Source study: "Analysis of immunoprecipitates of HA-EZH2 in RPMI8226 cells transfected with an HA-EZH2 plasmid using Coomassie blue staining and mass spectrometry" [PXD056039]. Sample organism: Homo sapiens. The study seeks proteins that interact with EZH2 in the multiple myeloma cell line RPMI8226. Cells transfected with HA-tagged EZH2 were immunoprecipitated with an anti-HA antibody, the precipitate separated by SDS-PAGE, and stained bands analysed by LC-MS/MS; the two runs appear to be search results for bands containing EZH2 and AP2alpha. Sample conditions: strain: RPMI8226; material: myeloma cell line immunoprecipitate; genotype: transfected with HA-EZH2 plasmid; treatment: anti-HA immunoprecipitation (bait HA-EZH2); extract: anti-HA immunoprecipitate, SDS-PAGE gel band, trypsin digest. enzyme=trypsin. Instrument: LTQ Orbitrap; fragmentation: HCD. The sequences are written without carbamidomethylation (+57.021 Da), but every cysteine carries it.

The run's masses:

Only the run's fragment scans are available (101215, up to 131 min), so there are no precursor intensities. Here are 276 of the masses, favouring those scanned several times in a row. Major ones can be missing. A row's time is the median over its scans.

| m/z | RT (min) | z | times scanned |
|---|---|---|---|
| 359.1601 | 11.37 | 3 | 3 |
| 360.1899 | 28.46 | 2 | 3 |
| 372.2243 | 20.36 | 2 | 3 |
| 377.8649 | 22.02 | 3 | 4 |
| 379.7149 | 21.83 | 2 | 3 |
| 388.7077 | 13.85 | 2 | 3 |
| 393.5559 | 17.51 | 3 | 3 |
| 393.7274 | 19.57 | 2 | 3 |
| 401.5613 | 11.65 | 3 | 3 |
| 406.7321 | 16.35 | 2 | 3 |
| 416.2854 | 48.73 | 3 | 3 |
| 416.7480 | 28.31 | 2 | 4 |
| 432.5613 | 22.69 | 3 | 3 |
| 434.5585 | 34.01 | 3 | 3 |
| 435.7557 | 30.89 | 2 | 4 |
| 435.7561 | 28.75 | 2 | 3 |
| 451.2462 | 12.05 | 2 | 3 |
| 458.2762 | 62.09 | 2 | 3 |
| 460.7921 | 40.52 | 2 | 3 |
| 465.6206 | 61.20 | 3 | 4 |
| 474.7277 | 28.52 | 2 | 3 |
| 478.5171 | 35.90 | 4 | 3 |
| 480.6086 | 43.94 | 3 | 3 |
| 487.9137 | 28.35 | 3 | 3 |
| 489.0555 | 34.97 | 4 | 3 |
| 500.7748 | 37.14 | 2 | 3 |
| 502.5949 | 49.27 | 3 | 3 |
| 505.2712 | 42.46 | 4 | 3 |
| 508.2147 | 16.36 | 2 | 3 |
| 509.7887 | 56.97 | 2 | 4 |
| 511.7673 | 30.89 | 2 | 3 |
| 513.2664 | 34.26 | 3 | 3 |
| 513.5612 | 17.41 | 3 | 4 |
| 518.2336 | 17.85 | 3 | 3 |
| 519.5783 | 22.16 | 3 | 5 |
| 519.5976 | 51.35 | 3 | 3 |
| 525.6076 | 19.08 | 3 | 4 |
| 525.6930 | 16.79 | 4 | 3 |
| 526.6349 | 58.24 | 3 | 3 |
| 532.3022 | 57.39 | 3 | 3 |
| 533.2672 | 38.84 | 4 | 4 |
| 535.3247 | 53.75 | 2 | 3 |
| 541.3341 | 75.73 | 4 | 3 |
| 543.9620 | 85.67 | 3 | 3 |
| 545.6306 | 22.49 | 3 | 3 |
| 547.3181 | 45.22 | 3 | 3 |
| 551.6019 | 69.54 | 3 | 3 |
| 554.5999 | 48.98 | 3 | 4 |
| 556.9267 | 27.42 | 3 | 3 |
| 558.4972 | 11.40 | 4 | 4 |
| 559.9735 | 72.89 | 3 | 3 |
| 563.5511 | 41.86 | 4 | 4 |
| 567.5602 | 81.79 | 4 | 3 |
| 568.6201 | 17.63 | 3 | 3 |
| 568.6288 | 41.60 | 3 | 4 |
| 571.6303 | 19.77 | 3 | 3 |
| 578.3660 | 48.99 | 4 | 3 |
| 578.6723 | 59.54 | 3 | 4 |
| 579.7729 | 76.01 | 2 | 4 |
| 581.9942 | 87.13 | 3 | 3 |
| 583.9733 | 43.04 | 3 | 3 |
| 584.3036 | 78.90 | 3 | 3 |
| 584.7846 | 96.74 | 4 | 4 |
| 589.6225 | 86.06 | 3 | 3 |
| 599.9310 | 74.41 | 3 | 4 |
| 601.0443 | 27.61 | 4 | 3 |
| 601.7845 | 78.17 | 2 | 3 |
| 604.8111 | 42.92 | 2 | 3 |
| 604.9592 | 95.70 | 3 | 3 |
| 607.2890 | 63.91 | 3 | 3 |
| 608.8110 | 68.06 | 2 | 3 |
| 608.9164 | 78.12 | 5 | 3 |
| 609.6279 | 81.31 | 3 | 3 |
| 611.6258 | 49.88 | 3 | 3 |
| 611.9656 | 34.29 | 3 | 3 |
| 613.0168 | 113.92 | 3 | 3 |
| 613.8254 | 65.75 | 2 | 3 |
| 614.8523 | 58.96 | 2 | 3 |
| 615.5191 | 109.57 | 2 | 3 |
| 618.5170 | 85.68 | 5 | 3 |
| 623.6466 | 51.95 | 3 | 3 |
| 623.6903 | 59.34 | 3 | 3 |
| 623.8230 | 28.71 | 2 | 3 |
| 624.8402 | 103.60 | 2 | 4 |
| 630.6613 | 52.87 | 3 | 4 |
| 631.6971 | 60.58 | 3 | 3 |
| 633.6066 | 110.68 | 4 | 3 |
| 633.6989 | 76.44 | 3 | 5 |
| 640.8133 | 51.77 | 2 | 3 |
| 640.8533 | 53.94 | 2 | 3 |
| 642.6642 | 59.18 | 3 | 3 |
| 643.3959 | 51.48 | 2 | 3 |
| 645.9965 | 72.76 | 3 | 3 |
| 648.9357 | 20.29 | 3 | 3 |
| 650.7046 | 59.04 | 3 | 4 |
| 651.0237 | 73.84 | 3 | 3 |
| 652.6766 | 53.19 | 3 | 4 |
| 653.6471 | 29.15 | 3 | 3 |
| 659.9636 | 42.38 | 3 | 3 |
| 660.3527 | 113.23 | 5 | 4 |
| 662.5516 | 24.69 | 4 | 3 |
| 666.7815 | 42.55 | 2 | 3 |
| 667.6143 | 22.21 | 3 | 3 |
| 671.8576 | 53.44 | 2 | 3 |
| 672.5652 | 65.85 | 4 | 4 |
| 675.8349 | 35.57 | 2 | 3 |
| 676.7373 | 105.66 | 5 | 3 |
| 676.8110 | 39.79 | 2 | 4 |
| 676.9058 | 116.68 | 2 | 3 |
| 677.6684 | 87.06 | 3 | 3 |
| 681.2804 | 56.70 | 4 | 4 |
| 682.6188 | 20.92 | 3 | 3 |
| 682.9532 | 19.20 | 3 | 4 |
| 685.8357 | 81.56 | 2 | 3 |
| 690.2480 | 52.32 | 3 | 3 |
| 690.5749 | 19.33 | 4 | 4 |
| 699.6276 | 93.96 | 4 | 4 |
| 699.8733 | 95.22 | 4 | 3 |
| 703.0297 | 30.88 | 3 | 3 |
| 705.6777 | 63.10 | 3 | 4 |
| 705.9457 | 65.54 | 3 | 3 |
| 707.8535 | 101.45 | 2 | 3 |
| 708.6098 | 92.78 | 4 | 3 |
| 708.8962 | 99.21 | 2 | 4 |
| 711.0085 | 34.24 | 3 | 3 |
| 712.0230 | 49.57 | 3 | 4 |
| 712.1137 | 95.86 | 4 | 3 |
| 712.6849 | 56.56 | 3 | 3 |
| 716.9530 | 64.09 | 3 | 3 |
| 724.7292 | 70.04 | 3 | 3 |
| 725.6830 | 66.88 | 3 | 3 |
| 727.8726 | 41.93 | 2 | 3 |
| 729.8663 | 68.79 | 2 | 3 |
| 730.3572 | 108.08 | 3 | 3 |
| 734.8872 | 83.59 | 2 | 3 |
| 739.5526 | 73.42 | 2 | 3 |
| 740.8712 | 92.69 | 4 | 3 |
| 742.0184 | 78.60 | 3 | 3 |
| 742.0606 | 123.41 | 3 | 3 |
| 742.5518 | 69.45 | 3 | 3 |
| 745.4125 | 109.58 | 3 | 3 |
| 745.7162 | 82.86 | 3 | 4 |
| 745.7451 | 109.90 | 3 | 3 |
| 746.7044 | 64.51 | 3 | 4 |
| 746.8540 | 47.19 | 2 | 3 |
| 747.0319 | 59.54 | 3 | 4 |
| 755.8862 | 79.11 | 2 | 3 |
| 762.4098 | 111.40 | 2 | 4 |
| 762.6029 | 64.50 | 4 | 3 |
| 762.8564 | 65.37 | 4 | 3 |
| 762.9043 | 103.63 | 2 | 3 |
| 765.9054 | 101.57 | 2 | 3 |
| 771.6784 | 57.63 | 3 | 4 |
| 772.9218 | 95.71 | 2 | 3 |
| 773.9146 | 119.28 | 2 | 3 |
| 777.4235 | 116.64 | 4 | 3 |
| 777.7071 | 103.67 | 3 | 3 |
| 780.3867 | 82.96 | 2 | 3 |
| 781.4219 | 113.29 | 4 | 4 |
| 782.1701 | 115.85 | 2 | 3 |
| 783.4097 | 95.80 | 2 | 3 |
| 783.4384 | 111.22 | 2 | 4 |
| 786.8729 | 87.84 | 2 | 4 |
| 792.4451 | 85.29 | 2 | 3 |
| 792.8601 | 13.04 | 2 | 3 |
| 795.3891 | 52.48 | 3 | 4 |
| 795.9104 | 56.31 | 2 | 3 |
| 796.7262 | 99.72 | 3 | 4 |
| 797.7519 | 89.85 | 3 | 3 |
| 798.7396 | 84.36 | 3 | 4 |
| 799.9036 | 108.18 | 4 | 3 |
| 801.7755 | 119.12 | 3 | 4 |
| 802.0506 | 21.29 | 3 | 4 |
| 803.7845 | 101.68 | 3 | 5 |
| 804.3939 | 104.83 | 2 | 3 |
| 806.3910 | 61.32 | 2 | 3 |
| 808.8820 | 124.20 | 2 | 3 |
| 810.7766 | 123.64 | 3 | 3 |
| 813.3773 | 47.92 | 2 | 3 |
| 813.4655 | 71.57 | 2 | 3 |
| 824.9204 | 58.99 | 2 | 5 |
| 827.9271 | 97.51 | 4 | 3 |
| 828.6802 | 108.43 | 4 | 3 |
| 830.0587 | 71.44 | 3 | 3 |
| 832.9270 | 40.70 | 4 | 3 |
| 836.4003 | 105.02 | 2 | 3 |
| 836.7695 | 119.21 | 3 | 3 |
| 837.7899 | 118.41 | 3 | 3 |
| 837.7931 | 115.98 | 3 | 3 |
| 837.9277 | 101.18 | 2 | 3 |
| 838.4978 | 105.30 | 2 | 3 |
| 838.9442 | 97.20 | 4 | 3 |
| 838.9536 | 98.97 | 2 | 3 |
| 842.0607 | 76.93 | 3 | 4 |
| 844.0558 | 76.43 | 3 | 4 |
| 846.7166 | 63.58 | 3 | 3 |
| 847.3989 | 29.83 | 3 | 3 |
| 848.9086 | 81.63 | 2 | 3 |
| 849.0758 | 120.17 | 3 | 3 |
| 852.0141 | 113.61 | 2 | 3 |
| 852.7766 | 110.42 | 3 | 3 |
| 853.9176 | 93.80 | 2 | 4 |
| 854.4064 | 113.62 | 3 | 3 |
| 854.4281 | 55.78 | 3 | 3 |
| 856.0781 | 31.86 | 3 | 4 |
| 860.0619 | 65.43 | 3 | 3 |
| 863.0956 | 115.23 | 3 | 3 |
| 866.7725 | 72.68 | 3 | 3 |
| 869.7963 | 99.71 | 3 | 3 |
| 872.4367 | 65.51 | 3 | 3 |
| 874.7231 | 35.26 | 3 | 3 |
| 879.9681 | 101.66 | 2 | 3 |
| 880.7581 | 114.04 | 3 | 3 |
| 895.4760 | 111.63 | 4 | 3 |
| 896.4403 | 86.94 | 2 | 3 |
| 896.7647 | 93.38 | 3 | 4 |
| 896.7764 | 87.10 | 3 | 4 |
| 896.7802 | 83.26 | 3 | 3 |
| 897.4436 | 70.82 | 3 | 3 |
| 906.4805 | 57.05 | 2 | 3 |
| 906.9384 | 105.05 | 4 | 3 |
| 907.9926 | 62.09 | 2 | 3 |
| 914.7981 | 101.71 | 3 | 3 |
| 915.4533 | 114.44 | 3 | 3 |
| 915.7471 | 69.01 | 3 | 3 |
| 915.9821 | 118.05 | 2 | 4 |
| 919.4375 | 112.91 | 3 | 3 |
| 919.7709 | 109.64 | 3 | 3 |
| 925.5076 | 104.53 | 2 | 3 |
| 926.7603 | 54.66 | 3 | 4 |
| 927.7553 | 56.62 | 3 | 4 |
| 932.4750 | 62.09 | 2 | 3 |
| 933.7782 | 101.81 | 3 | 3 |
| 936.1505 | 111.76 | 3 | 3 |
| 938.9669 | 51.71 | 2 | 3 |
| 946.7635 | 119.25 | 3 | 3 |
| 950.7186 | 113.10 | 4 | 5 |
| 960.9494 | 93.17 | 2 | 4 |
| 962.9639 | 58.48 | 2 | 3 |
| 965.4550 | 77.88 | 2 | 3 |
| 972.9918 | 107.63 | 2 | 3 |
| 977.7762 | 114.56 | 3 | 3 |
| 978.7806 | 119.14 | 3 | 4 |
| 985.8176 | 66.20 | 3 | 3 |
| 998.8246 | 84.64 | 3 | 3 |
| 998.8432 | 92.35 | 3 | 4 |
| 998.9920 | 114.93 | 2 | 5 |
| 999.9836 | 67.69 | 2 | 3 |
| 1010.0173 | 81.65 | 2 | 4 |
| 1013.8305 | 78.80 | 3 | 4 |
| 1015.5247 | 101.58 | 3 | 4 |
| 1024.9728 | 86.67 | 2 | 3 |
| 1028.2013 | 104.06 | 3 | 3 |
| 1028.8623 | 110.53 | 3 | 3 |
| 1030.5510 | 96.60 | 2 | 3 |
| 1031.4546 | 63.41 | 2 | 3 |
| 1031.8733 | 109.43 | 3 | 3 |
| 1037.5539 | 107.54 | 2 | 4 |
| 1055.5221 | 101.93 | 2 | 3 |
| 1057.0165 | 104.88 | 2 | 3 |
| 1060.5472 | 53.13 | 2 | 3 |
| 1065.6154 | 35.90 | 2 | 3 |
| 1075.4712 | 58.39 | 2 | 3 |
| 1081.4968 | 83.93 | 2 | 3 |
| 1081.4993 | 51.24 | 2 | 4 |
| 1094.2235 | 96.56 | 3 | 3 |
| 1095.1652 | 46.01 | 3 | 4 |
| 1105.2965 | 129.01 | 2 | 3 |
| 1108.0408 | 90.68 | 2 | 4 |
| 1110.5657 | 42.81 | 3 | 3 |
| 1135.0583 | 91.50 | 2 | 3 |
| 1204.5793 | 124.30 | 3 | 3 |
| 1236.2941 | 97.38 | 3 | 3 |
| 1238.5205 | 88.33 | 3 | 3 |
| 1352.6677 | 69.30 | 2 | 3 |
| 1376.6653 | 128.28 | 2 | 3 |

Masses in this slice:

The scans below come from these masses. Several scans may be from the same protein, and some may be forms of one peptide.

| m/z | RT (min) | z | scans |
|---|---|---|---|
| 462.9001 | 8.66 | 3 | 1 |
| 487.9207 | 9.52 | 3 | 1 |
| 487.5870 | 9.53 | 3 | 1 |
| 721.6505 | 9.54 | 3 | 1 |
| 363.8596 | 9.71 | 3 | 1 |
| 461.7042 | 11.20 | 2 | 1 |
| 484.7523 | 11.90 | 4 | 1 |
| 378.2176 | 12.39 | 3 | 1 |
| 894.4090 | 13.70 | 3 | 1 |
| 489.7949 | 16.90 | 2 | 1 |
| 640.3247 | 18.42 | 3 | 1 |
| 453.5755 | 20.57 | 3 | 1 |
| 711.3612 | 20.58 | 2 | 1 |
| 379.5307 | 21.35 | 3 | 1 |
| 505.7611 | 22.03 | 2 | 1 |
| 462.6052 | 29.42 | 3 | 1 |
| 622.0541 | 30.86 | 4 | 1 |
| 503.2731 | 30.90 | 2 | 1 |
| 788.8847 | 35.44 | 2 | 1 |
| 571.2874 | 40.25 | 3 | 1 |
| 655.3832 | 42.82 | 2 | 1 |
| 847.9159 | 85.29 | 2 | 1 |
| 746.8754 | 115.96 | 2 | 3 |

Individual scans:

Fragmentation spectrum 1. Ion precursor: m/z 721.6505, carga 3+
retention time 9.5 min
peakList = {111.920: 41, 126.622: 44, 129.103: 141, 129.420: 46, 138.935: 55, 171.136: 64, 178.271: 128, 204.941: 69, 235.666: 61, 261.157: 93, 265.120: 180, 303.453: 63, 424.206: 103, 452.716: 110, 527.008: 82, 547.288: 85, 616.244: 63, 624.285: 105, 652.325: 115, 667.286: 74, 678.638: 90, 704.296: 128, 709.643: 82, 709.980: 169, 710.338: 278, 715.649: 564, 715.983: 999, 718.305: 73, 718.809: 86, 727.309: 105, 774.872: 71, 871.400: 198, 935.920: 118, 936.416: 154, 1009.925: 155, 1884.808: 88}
Peak identities: y1-H2O = 129.103; y2 = 261.157; a2 = 265.120; y7(2+) = 424.206; y8(2+) = 452.716; y5 = 547.288; b5 = 616.244; y17(3+) = 624.285; y12(2+) = 652.325; y18(3+) = 678.638; y6 = 710.338; parent-H2O(3+) = 715.649; parent-NH3(3+) = 715.983; b13-H2O(2+) = 718.305; b13-H2O(2+) isotope = 718.809; b13(2+) = 727.309; y16(2+) = 871.400; y17(2+) = 935.920; y17(2+) isotope = 936.416; b17-H2O = 1884.808
Possible sequences:
  EYEGHEDKAAEGHYASQNK, 0.99
Source protein: Angiomotin-like protein 1 (AMOTL1, Q8IY63)

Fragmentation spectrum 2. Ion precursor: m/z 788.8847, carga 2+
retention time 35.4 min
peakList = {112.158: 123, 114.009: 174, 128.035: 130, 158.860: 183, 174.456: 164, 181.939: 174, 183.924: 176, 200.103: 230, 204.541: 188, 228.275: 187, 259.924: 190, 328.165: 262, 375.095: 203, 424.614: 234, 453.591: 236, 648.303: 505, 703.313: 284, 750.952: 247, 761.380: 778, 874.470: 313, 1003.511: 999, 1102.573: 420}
Peak identities: b2 = 200.103; b3 = 328.165; y5 = 648.303; b6 = 703.313; y6 = 761.380; y7 = 874.470; y8 = 1003.511; y9 = 1102.573
Possible sequences:
  AQQM(+15.99)VEILTEENR, 0.99
Source protein: Angiomotin-like protein 1 (AMOTL1, Q8IY63)

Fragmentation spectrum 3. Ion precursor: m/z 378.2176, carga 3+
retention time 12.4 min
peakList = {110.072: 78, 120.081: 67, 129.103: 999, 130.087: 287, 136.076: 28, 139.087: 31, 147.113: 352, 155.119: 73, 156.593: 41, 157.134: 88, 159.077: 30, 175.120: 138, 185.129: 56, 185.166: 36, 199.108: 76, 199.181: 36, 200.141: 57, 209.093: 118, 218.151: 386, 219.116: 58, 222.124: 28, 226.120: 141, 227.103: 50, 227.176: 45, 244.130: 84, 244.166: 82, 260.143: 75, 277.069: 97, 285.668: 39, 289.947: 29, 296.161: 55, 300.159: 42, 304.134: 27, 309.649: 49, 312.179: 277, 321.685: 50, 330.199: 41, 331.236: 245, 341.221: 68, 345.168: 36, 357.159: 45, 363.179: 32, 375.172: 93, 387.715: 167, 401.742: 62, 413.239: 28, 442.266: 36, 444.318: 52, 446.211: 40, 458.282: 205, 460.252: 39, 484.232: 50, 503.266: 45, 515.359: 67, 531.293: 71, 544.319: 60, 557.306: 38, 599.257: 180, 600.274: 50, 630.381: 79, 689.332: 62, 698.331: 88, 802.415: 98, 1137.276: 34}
Peak identities: y1-H2O = 129.103; y1-NH3 = 130.087; y1 = 147.113; y2-H2O = 200.141; y2 = 218.151; b2-H2O = 226.120; b2-NH3 = 227.103; b2 = 244.130; b5(2+) = 309.649; y3 = 331.236; b6(2+) = 345.168; b3-H2O = 357.159; b3 = 375.172; int. DAII = 413.239; y4 = 444.318; int. MKDA = 446.211; b4 = 503.266; y5 = 515.359; b5-H2O = 600.274; y6 = 630.381; b6 = 689.332; b7 = 802.415
Possible sequences:
  DKMKDAIIAK, 0.99
Source protein: Programmed cell death 6-interacting protein (PDCD6IP, Q8WUM4)

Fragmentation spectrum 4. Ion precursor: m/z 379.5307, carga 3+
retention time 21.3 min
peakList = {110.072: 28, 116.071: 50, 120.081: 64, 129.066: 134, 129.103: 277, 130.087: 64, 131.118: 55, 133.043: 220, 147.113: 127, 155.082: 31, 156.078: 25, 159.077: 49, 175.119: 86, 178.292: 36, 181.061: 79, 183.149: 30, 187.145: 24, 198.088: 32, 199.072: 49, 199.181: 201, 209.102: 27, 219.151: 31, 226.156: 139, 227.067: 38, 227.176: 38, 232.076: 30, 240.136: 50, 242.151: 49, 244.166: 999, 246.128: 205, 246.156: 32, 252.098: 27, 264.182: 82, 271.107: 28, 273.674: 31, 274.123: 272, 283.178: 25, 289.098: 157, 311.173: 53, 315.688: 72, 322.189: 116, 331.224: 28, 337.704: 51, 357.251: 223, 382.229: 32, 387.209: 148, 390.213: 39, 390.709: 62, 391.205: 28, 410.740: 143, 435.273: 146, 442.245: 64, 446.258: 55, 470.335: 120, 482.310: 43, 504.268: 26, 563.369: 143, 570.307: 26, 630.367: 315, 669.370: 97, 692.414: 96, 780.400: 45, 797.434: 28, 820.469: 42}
Peak identities: imm F = 120.081; y1 = 175.119; b2-H2O = 227.067; y4-NH3(2+) = 273.674; y2 = 322.189; y5-H2O(2+) = 337.704; y6(2+) = 382.229; y7(2+) = 410.740; y3 = 435.273; y8(2+) = 446.258; y4 = 563.369; y5 = 692.414; y7 = 820.469
Possible sequences:
  EDAGAEKIFR at M+1, 0.99
Source protein: Protein unc-45 homolog A (UNC45A, Q9H3U1)

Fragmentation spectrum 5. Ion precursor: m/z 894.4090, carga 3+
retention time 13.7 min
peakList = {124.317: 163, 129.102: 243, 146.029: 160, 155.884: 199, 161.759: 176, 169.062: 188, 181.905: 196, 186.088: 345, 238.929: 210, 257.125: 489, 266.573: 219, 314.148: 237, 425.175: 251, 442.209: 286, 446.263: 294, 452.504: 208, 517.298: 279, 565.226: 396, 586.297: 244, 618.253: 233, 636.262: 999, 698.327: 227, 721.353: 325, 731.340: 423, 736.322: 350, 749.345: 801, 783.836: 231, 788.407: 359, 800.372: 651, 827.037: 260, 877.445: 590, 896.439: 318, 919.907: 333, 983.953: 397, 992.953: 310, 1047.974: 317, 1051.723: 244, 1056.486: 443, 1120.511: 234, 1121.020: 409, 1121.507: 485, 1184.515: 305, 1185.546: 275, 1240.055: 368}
Peak identities: y1-H2O = 129.102; b2-NH3 = 169.062; b2 = 186.088; int. QGA = 257.125; b3 = 314.148; b4-NH3 = 425.175; b4 = 442.209; b6 = 698.327; y16(2+) = 800.372; y18-NH3(2+) = 919.907; y19-NH3(2+) = 983.953; y20-NH3(2+) = 1047.974; y20(2+) = 1056.486; y21(2+) = 1120.511; y21(2+) isotope = 1121.020; y10 = 1121.507; y23-NH3(2+) = 1240.055
Possible sequences:
  GQQQQQQQQGAVGHGYYM(+15.99)AGGTSQK, 0.90
Source protein: Angiomotin-like protein 1 (AMOTL1, Q8IY63)

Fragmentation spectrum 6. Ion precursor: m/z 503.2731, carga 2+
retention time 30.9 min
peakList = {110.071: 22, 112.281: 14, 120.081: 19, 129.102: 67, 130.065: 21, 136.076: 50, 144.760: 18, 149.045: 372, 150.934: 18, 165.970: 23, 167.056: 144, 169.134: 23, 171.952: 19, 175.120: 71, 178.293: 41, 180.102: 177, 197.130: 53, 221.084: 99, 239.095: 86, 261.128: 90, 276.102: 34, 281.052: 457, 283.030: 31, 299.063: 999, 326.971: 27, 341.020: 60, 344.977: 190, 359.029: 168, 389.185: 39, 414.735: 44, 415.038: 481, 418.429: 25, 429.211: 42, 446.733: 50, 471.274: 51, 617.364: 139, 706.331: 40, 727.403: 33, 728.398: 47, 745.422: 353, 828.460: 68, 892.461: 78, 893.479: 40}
Peak identities: y1 = 175.120; b2-CH4SO = 197.130; b2 = 261.128; b3 = 389.185; y7-CH4SO(2+) = 414.735; y7(2+) = 446.733; parent-CH4SO(2+) = 471.274; y5 = 617.364; y6-NH3 = 728.398; y6 = 745.422; y7-CH4SO = 828.460; y7 = 892.461
Possible sequences:
  IM(+15.99)QLSLER, 0.98
Source protein: Angiomotin-like protein 1 (AMOTL1, Q8IY63)

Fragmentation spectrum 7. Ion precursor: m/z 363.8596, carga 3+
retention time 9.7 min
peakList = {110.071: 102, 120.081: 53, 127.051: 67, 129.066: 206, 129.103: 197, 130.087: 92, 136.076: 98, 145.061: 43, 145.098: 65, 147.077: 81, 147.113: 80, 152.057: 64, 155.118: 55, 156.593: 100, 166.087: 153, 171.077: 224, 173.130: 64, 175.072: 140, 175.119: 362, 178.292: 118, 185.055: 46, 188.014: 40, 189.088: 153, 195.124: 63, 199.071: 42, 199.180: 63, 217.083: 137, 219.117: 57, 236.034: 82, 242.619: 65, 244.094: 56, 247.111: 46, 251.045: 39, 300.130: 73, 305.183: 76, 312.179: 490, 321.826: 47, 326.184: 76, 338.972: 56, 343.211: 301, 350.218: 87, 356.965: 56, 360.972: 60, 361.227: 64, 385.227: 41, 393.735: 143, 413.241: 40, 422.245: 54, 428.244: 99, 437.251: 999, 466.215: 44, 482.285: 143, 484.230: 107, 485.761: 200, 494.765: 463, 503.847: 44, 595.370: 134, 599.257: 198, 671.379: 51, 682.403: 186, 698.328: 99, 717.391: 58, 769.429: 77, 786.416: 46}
Peak identities: int. SS-CO = 147.077; int. SS = 175.072; y1 = 175.119; a2 = 189.088; b2-H2O = 199.071; b2 = 217.083; y3-NH3 = 326.184; y3 = 343.211; y6(2+) = 350.218; y7(2+) = 393.735; y8-H2O(2+) = 428.244; y8(2+) = 437.251; y4-NH3 = 482.285; y9-H2O(2+) = 485.761; y9(2+) = 494.765; y5-NH3 = 595.370; y6-NH3 = 682.403; y7-NH3 = 769.429
Possible sequences:
  TDSSSLRPAR, 0.99
Source protein: Angiomotin-like protein 1 (AMOTL1, Q8IY63)

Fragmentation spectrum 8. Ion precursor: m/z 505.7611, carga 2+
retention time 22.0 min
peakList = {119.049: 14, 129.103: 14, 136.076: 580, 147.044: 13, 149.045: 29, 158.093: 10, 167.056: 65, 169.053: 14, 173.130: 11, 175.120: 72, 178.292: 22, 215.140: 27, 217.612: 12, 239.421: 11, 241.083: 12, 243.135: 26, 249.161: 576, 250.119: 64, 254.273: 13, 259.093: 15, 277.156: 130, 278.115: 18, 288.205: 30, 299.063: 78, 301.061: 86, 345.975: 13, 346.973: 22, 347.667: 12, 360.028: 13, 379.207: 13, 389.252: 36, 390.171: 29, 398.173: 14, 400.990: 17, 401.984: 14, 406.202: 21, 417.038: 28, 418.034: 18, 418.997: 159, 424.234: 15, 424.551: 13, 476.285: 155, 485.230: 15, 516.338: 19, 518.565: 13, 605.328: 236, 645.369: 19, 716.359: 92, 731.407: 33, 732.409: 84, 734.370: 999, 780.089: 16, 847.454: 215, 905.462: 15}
Peak identities: imm Y = 136.076; y1-NH3 = 158.093; y1 = 175.120; int. TI = 215.140; int. EE-H2O = 241.083; int. LE = 243.135; a2 = 249.161; int. EE = 259.093; b2 = 277.156; y2 = 288.205; y3 = 389.252; b3 = 406.202; y7(2+) = 424.234; y4 = 476.285; y5 = 605.328; y6-H2O = 716.359; y6 = 734.370; y7 = 847.454
Possible sequences:
  YLEESTIR, 0.99
Source protein: Angiomotin-like protein 1 (AMOTL1, Q8IY63)

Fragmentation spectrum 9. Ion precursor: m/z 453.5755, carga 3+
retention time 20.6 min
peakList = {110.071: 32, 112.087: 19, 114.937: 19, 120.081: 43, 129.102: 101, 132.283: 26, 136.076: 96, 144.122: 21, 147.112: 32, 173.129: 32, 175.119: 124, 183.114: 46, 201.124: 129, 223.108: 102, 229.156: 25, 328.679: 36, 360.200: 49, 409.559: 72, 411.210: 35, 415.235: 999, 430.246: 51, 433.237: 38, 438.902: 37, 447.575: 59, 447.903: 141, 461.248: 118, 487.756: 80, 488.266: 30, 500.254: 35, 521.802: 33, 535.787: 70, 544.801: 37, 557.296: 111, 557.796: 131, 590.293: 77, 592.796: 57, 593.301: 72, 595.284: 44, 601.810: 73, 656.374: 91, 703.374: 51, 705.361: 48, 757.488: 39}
Peak identities: imm R-NH3 = 112.087; y1 = 175.119; a2 = 201.124; b5(2+) = 328.679; y3 = 360.200; y10(3+) = 415.235; y7(2+) = 430.246; parent-H2O(3+) = 447.575; parent-NH3(3+) = 447.903; y4 = 461.248; y8(2+) = 487.756; b4 = 500.254; b9(2+) = 535.787; y9-NH3(2+) = 557.296; y9-NH3(2+) isotope = 557.796; y5 = 590.293; b10(2+) = 592.796; b10(2+) isotope = 593.301; y6 = 703.374
Possible sequences:
  DLRDRLETANR, 0.99
Source protein: Angiomotin-like protein 1 (AMOTL1, Q8IY63)

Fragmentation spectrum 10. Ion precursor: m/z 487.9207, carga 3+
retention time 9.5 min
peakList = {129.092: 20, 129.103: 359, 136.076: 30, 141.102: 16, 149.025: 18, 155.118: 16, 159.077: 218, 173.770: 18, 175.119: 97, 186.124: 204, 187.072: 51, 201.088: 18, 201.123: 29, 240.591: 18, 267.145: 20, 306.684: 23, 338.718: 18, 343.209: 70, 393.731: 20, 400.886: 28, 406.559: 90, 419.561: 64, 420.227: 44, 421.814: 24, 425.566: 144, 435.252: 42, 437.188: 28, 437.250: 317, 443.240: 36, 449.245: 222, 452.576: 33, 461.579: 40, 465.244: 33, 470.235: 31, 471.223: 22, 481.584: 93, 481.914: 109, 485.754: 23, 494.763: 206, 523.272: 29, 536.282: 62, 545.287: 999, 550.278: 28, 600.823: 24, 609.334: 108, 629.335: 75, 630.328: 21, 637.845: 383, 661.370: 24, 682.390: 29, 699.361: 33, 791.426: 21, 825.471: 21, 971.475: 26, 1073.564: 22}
Peak identities: a2 = 159.077; y1 = 175.119; int. GK = 186.124; b2 = 187.072; int. SL = 201.123; y3 = 343.209; y7(2+) = 393.731; y11(3+) = 406.559; y12(3+) = 425.566; y8(2+) = 437.250; y13(3+) = 449.245; parent-H2O(3+) = 481.584; parent-NH3(3+) = 481.914; y9-H2O(2+) = 485.754; y9(2+) = 494.763; y10-H2O(2+) = 536.282; y10(2+) = 545.287; y11-NH3(2+) = 600.823; y11(2+) = 609.334; y12-NH3(2+) = 629.335; y12(2+) = 637.845
Possible sequences:
  DAGKTDSSSLRPAR at M+1, 0.99
Source protein: Angiomotin-like protein 1 (AMOTL1, Q8IY63)

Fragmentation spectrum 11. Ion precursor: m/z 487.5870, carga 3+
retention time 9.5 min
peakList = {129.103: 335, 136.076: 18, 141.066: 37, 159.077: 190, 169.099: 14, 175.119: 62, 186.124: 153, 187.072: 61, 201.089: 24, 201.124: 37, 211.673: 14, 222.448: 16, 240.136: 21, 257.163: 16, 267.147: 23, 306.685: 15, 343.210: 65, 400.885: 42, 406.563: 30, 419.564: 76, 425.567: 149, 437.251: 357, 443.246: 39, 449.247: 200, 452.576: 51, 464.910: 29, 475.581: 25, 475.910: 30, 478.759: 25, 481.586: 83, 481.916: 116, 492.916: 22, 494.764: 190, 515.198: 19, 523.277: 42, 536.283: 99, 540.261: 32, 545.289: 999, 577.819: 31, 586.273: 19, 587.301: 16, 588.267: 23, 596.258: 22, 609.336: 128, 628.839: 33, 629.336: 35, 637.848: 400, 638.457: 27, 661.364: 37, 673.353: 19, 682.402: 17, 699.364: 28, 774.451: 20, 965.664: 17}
Against scan 7, the neutral mass is about 371.18 Da heavier. Recurring here: that scan's y1, y3, y8(2+) and y9(2+). Moved by the same mass: that scan's b2 to 588.267 (b6 here).
Peak identities: a2 = 159.077; int. PA = 169.099; y1 = 175.119; int. GK = 186.124; b2 = 187.072; int. SL = 201.124; int. AGK = 257.163; y3 = 343.210; y11(3+) = 406.563; y12(3+) = 425.567; y8(2+) = 437.251; y13(3+) = 449.247; parent-H2O(3+) = 481.586; parent-NH3(3+) = 481.916; y9(2+) = 494.764; y10-H2O(2+) = 536.283; y10(2+) = 545.289; b6 = 588.267; y11(2+) = 609.336; y12-H2O(2+) = 628.839; y12-NH3(2+) = 629.336; y12(2+) = 637.848; y6-NH3 = 682.402
Possible sequences:
  DAGKTDSSSLRPAR, 0.99
Source protein: Angiomotin-like protein 1 (AMOTL1, Q8IY63)

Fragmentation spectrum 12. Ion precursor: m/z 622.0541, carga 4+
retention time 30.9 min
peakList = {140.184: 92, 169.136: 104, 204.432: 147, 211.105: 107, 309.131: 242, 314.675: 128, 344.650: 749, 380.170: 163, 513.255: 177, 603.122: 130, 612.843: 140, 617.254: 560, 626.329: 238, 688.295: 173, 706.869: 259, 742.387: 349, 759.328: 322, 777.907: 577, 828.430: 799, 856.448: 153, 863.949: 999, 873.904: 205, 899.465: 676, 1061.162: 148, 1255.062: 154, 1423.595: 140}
Peak identities: b5(2+) = 309.131; b6(2+) = 344.650; b7(2+) = 380.170; y4 = 513.255; b5 = 617.254; b6 = 688.295; y12(2+) = 706.869; y13(2+) = 742.387; b7 = 759.328; y14(2+) = 777.907; y15(2+) = 828.430; y16(2+) = 863.949; b17(2+) = 873.904; y17(2+) = 899.465
Possible sequences:
  HFAM(+15.99)NAAATAAAERDTTIINHSR, 0.90
Source protein: Angiomotin-like protein 1 (AMOTL1, Q8IY63)

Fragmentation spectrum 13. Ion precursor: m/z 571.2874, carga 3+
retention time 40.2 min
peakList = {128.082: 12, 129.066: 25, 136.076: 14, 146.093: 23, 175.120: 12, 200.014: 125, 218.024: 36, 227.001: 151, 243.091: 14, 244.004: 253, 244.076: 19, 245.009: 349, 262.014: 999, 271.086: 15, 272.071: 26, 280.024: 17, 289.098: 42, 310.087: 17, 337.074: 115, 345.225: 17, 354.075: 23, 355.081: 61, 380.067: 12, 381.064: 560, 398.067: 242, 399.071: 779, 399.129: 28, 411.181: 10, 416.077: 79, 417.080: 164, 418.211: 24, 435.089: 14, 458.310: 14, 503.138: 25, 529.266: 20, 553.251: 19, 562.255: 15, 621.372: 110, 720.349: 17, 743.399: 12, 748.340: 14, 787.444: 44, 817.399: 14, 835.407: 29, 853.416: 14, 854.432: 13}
Peak identities: no assignments
Possible sequences: no peptide assigned

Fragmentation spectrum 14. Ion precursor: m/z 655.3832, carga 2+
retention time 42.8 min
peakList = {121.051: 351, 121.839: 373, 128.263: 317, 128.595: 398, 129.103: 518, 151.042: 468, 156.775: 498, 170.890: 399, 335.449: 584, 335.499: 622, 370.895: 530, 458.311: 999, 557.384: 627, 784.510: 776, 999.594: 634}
Peak identities: y4 = 458.311; y5 = 557.384; y7 = 784.510; y9 = 999.594
Possible sequences:
  (-17.03)-QKASQNLVVLAR, 0.90
Source protein: Protein unc-45 homolog A (UNC45A, Q9H3U1)

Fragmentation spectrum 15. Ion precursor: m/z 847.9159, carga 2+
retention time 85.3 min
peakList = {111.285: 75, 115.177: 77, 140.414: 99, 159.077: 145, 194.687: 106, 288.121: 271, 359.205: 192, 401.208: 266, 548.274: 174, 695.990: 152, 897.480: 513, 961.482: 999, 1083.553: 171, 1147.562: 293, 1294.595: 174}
Peak identities: b2 = 159.077; b3 = 288.121; y3 = 359.205; b4 = 401.208; b5 = 548.274; y9-CH4SO = 897.480; y9 = 961.482; y10 = 1147.562
Possible sequences:
  SAELFWPSM(+15.99)ASLPSR, 0.90
Source protein: Angiomotin-like protein 1 (AMOTL1, Q8IY63)

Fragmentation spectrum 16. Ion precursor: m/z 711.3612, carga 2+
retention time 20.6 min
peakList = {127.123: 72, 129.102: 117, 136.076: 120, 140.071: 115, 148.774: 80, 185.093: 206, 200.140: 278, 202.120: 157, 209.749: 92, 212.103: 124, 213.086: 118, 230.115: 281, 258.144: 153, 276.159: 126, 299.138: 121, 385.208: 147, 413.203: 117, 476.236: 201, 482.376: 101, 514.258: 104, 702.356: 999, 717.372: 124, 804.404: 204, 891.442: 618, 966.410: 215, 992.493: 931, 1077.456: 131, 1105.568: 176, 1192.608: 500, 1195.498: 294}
Peak identities: y1-H2O = 129.102; a2 = 202.120; b2-H2O = 212.103; b2-NH3 = 213.086; b2 = 230.115; y2-H2O = 258.144; y2 = 276.159; b3-H2O = 299.138; b4-NH3 = 413.203; y4 = 476.236; b5-NH3 = 514.258; parent-H2O(2+) = 702.356; y6 = 717.372; y7 = 804.404; y8 = 891.442; y9 = 992.493; y10 = 1105.568; y11 = 1192.608
Possible sequences:
  QTSLTSSQLAEEK, 0.99
Source protein: Angiomotin-like protein 1 (AMOTL1, Q8IY63)

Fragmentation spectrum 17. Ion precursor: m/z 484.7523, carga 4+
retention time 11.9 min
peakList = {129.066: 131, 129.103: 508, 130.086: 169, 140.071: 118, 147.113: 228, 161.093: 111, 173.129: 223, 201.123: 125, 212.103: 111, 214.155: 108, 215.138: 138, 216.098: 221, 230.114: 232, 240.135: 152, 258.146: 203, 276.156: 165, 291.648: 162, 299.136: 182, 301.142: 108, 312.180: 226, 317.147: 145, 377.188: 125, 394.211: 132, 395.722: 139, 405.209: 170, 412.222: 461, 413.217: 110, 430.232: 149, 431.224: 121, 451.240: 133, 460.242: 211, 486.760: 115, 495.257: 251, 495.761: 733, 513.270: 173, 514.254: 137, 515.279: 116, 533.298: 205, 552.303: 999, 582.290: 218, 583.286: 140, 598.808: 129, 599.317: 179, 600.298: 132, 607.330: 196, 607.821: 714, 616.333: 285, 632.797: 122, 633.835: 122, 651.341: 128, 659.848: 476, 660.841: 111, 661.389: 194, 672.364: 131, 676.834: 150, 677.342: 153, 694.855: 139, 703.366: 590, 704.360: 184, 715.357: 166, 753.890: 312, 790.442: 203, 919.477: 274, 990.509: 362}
Against scan 16, the neutral mass is about 514.27 Da heavier. Shared peaks include that scan's b2 and y2. Moved by the same mass: scan 16's y4 to 990.509 (y8 here).
Peak identities: y1-H2O = 129.103; y1-NH3 = 130.086; y1 = 147.113; int. SL-CO = 173.129; int. SL = 201.123; b2-H2O = 212.103; int. LT = 215.138; int. SQ = 216.098; b2 = 230.114; y2-H2O = 258.146; y2 = 276.156; b3-H2O = 299.136; b3 = 317.147; y6(2+) = 395.722; b4-H2O = 412.222; b4 = 430.232; y7-H2O(2+) = 451.240; y7(2+) = 460.242; y8-H2O(2+) = 486.760; y8(2+) = 495.761; b5-H2O = 513.270; b5-NH3 = 514.254; y4 = 533.298; y9(2+) = 552.303; b6-H2O = 600.298; y10-H2O(2+) = 607.330; y10-NH3(2+) = 607.821; y10(2+) = 616.333; y11-NH3(2+) = 651.341; y11(2+) = 659.848; y5 = 661.389; y12-NH3(2+) = 694.855; y12(2+) = 703.366; y13(2+) = 753.890; y6 = 790.442; y7 = 919.477; y8 = 990.509
Possible sequences:
  QTSLTSSQLAEEKKEEK, 0.99
Source protein: Angiomotin-like protein 1 (AMOTL1, Q8IY63)

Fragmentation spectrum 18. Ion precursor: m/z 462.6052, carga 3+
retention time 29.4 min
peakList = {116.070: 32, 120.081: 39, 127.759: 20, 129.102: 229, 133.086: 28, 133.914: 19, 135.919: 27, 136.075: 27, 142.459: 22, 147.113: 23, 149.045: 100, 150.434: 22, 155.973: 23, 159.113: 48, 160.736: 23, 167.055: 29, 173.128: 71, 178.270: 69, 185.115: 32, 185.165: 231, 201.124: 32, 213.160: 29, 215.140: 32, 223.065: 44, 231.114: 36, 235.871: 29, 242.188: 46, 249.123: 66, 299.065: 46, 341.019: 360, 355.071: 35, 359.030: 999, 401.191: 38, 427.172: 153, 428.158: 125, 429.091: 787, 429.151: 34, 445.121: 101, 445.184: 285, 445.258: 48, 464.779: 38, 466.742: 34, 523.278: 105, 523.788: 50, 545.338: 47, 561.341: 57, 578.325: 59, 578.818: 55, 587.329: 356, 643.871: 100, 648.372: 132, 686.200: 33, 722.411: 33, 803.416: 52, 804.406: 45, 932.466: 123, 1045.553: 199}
Peak identities: y1-H2O = 129.102; y1 = 147.113; a2 = 185.165; b2 = 213.160; y7(2+) = 466.742; y8(2+) = 523.278; y4 = 545.338; y9-H2O(2+) = 578.325; y9-NH3(2+) = 578.818; y9(2+) = 587.329; y10(2+) = 643.871; y6 = 803.416; y7 = 932.466; y8 = 1045.553
Possible sequences:
  VIKLEEELREK, 0.99
Source protein: Angiomotin-like protein 1 (AMOTL1, Q8IY63)

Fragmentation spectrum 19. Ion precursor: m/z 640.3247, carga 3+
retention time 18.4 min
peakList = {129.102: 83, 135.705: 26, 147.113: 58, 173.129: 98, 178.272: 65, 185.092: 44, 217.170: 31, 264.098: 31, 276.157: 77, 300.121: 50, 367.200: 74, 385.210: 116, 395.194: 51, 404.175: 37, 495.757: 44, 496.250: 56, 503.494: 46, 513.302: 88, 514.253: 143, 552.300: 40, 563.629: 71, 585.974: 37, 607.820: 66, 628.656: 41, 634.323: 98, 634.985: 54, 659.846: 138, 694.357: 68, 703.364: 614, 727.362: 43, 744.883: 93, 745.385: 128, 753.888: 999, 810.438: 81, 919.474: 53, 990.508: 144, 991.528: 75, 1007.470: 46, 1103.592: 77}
Against scan 17, this peptide measures about 17.03 Da lighter. The peaks in common include scan 17's y2, y7, y8, y8(2+), y9(2+), y11(2+), y12(2+) and y13(2+). Moved by the same mass: scan 17's b3 to 300.121.
Peak identities: y1-H2O = 129.102; y1 = 147.113; a2 = 185.092; y2 = 276.157; b3 = 300.121; b4-H2O = 395.194; y8(2+) = 495.757; b5 = 514.253; y9(2+) = 552.300; y10-NH3(2+) = 607.820; parent-H2O(3+) = 634.323; y11(2+) = 659.846; y12-H2O(2+) = 694.357; y12(2+) = 703.364; y13-H2O(2+) = 744.883; y13-NH3(2+) = 745.385; y13(2+) = 753.888; y14(2+) = 810.438; y7 = 919.474; y8 = 990.508; y9 = 1103.592
Possible sequences:
  (-17.03)-QTSLTSSQLAEEKKEEK, 0.99
Source protein: Angiomotin-like protein 1 (AMOTL1, Q8IY63)

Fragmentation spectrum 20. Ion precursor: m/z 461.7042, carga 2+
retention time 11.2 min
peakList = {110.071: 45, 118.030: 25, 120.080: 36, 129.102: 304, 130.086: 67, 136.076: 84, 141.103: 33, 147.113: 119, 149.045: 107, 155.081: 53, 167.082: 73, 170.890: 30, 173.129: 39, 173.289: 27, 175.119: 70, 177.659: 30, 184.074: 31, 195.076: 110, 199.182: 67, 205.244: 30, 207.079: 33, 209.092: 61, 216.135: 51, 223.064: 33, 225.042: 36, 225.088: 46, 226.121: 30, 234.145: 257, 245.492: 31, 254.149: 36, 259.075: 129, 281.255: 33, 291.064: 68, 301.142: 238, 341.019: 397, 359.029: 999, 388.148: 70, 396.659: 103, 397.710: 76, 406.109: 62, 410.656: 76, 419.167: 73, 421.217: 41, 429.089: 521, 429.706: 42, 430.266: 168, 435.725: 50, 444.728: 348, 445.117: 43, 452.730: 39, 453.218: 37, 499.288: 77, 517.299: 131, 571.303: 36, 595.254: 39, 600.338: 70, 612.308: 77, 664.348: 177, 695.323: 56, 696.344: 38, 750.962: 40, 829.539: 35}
Peak identities: y1-H2O = 129.102; y1-NH3 = 130.086; y1 = 147.113; b2-CH4SO = 195.076; y2-H2O = 216.135; y2 = 234.145; b2 = 259.075; b3 = 406.109; parent-CH4SO(2+) = 429.706; y4 = 430.266; y5-H2O = 499.288; y5 = 517.299; y6-CH4SO = 600.338
Possible sequences:
  (-17.03)-QM(+15.99)M(+15.99)SPVSK, 0.99
Source protein: Angiomotin-like protein 1 (AMOTL1, Q8IY63)

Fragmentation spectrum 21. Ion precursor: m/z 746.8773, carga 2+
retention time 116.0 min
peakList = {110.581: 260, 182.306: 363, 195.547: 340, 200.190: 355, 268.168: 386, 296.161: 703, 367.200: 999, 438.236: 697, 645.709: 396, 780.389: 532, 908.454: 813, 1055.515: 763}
Peak identities: a3 = 268.168; b3 = 296.161; b4 = 367.200; b5 = 438.236; y6 = 780.389; y7 = 908.454; y8 = 1055.515
Possible sequences:
  (-17.03)-QLAAAFQEEFTVR, 0.90
Source protein: RNA-binding protein FXR2 (FXR2, P51116)

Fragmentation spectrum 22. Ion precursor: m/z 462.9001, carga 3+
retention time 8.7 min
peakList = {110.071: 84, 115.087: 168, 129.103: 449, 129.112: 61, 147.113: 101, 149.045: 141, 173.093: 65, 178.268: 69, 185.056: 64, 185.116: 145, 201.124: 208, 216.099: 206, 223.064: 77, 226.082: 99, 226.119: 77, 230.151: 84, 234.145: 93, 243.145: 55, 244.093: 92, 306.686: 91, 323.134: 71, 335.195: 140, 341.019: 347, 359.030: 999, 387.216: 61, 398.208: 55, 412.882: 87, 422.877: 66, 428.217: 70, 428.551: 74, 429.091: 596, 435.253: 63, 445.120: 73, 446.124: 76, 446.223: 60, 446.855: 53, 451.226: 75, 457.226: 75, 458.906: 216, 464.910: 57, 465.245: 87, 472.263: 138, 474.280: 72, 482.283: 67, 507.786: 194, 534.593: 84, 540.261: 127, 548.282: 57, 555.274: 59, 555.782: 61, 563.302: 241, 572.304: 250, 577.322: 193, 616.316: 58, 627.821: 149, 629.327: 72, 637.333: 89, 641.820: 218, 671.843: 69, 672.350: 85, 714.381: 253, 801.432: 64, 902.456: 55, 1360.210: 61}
Peak identities: imm H = 110.071; y1-H2O = 129.103; y1 = 147.113; a2 = 216.099; b2-H2O = 226.082; y2 = 234.145; b2 = 244.093; y3 = 335.195; y4-H2O = 446.223; parent-NH3(3+) = 457.226; y8(2+) = 472.263; y9(2+) = 507.786; y10-H2O(2+) = 563.302; y10(2+) = 572.304; y5 = 577.322; y11-H2O(2+) = 627.821; y6 = 714.381
Possible sequences:
  NEEATKHLETSK, 0.99
Source protein: RNA-binding protein FXR2 (FXR2, P51116)

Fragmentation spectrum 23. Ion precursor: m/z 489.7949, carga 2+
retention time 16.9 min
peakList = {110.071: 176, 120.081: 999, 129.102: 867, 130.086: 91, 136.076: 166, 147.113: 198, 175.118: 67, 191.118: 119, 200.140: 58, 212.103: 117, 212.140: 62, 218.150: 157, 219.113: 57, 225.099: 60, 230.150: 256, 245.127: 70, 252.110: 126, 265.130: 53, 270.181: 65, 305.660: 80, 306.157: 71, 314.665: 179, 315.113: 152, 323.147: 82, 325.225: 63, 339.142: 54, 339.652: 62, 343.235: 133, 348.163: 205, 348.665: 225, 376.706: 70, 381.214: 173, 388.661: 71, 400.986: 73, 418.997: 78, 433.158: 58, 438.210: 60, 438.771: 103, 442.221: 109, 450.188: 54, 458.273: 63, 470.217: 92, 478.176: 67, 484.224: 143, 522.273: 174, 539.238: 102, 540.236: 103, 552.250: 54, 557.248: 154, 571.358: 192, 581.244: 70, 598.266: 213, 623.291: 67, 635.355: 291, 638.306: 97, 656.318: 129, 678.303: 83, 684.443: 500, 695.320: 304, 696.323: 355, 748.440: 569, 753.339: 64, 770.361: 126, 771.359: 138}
Peak identities: y1 = 175.118; b2-H2O = 212.140; b2 = 230.150; y2-NH3 = 245.127; b3-H2O = 325.225; b3 = 343.235; y7(2+) = 438.771; y4-CH4SO = 458.273; y4 = 522.273; y5-CH4SO = 571.358; y5 = 635.355; y6-CH4SO = 684.443; y6 = 748.440
Possible sequences:
  TKLLLM(+15.99)SR at M+1, 0.99
Source protein: RNA-binding protein FXR2 (FXR2, P51116)

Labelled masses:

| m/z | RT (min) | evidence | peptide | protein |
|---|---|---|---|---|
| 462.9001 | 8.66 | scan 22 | NEEATKHLETSK | FXR2 |
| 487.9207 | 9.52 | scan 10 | DAGKTDSSSLRPAR at M+1 | AMOTL1 |
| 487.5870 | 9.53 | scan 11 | DAGKTDSSSLRPAR | AMOTL1 |
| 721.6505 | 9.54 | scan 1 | EYEGHEDKAAEGHYASQNK | AMOTL1 |
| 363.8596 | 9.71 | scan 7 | TDSSSLRPAR | AMOTL1 |
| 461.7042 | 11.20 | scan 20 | (-17.03)-QM(+15.99)M(+15.99)SPVSK | AMOTL1 |
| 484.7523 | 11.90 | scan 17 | QTSLTSSQLAEEKKEEK | AMOTL1 |
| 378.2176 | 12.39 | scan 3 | DKMKDAIIAK | PDCD6IP |
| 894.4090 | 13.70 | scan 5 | GQQQQQQQQGAVGHGYYM(+15.99)AGGTSQK | AMOTL1 |
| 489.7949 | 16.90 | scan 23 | TKLLLM(+15.99)SR at M+1 | FXR2 |
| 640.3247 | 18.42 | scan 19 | (-17.03)-QTSLTSSQLAEEKKEEK | AMOTL1 |
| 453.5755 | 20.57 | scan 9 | DLRDRLETANR | AMOTL1 |
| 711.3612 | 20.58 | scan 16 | QTSLTSSQLAEEK | AMOTL1 |
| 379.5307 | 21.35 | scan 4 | EDAGAEKIFR at M+1 | UNC45A |
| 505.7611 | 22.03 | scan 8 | YLEESTIR | AMOTL1 |
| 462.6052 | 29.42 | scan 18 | VIKLEEELREK | AMOTL1 |
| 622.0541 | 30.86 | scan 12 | HFAM(+15.99)NAAATAAAERDTTIINHSR | AMOTL1 |
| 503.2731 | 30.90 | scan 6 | IM(+15.99)QLSLER | AMOTL1 |
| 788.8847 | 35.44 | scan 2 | AQQM(+15.99)VEILTEENR | AMOTL1 |
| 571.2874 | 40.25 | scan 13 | unassigned | - |
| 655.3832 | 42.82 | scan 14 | (-17.03)-QKASQNLVVLAR | UNC45A |
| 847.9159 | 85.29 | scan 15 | SAELFWPSM(+15.99)ASLPSR | AMOTL1 |
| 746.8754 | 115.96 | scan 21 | (-17.03)-QLAAAFQEEFTVR | FXR2 |

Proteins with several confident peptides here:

- Scans 1, 2, 5, 6, 7, 8, 9, 10, 11, 12, 15, 16, 17, 18, 19 and 20: 14 peptides of Angiomotin-like protein 1 (AMOTL1, Q8IY63). These scans cover residues 203-227, 265-272, 319-326, 441-453, 517-527, 533-551, 592-602, 691-721, 779-792, 807-823 and 882-896 of its 956 residues.
- Scans 4 and 14: 2 peptides of Protein unc-45 homolog A (UNC45A, Q9H3U1). These scans cover residues 172-193 of its 944 residues.
- Scans 21, 22 and 23: 3 peptides of RNA-binding protein FXR2 (FXR2, P51116). These scans cover residues 204-236 of its 673 residues.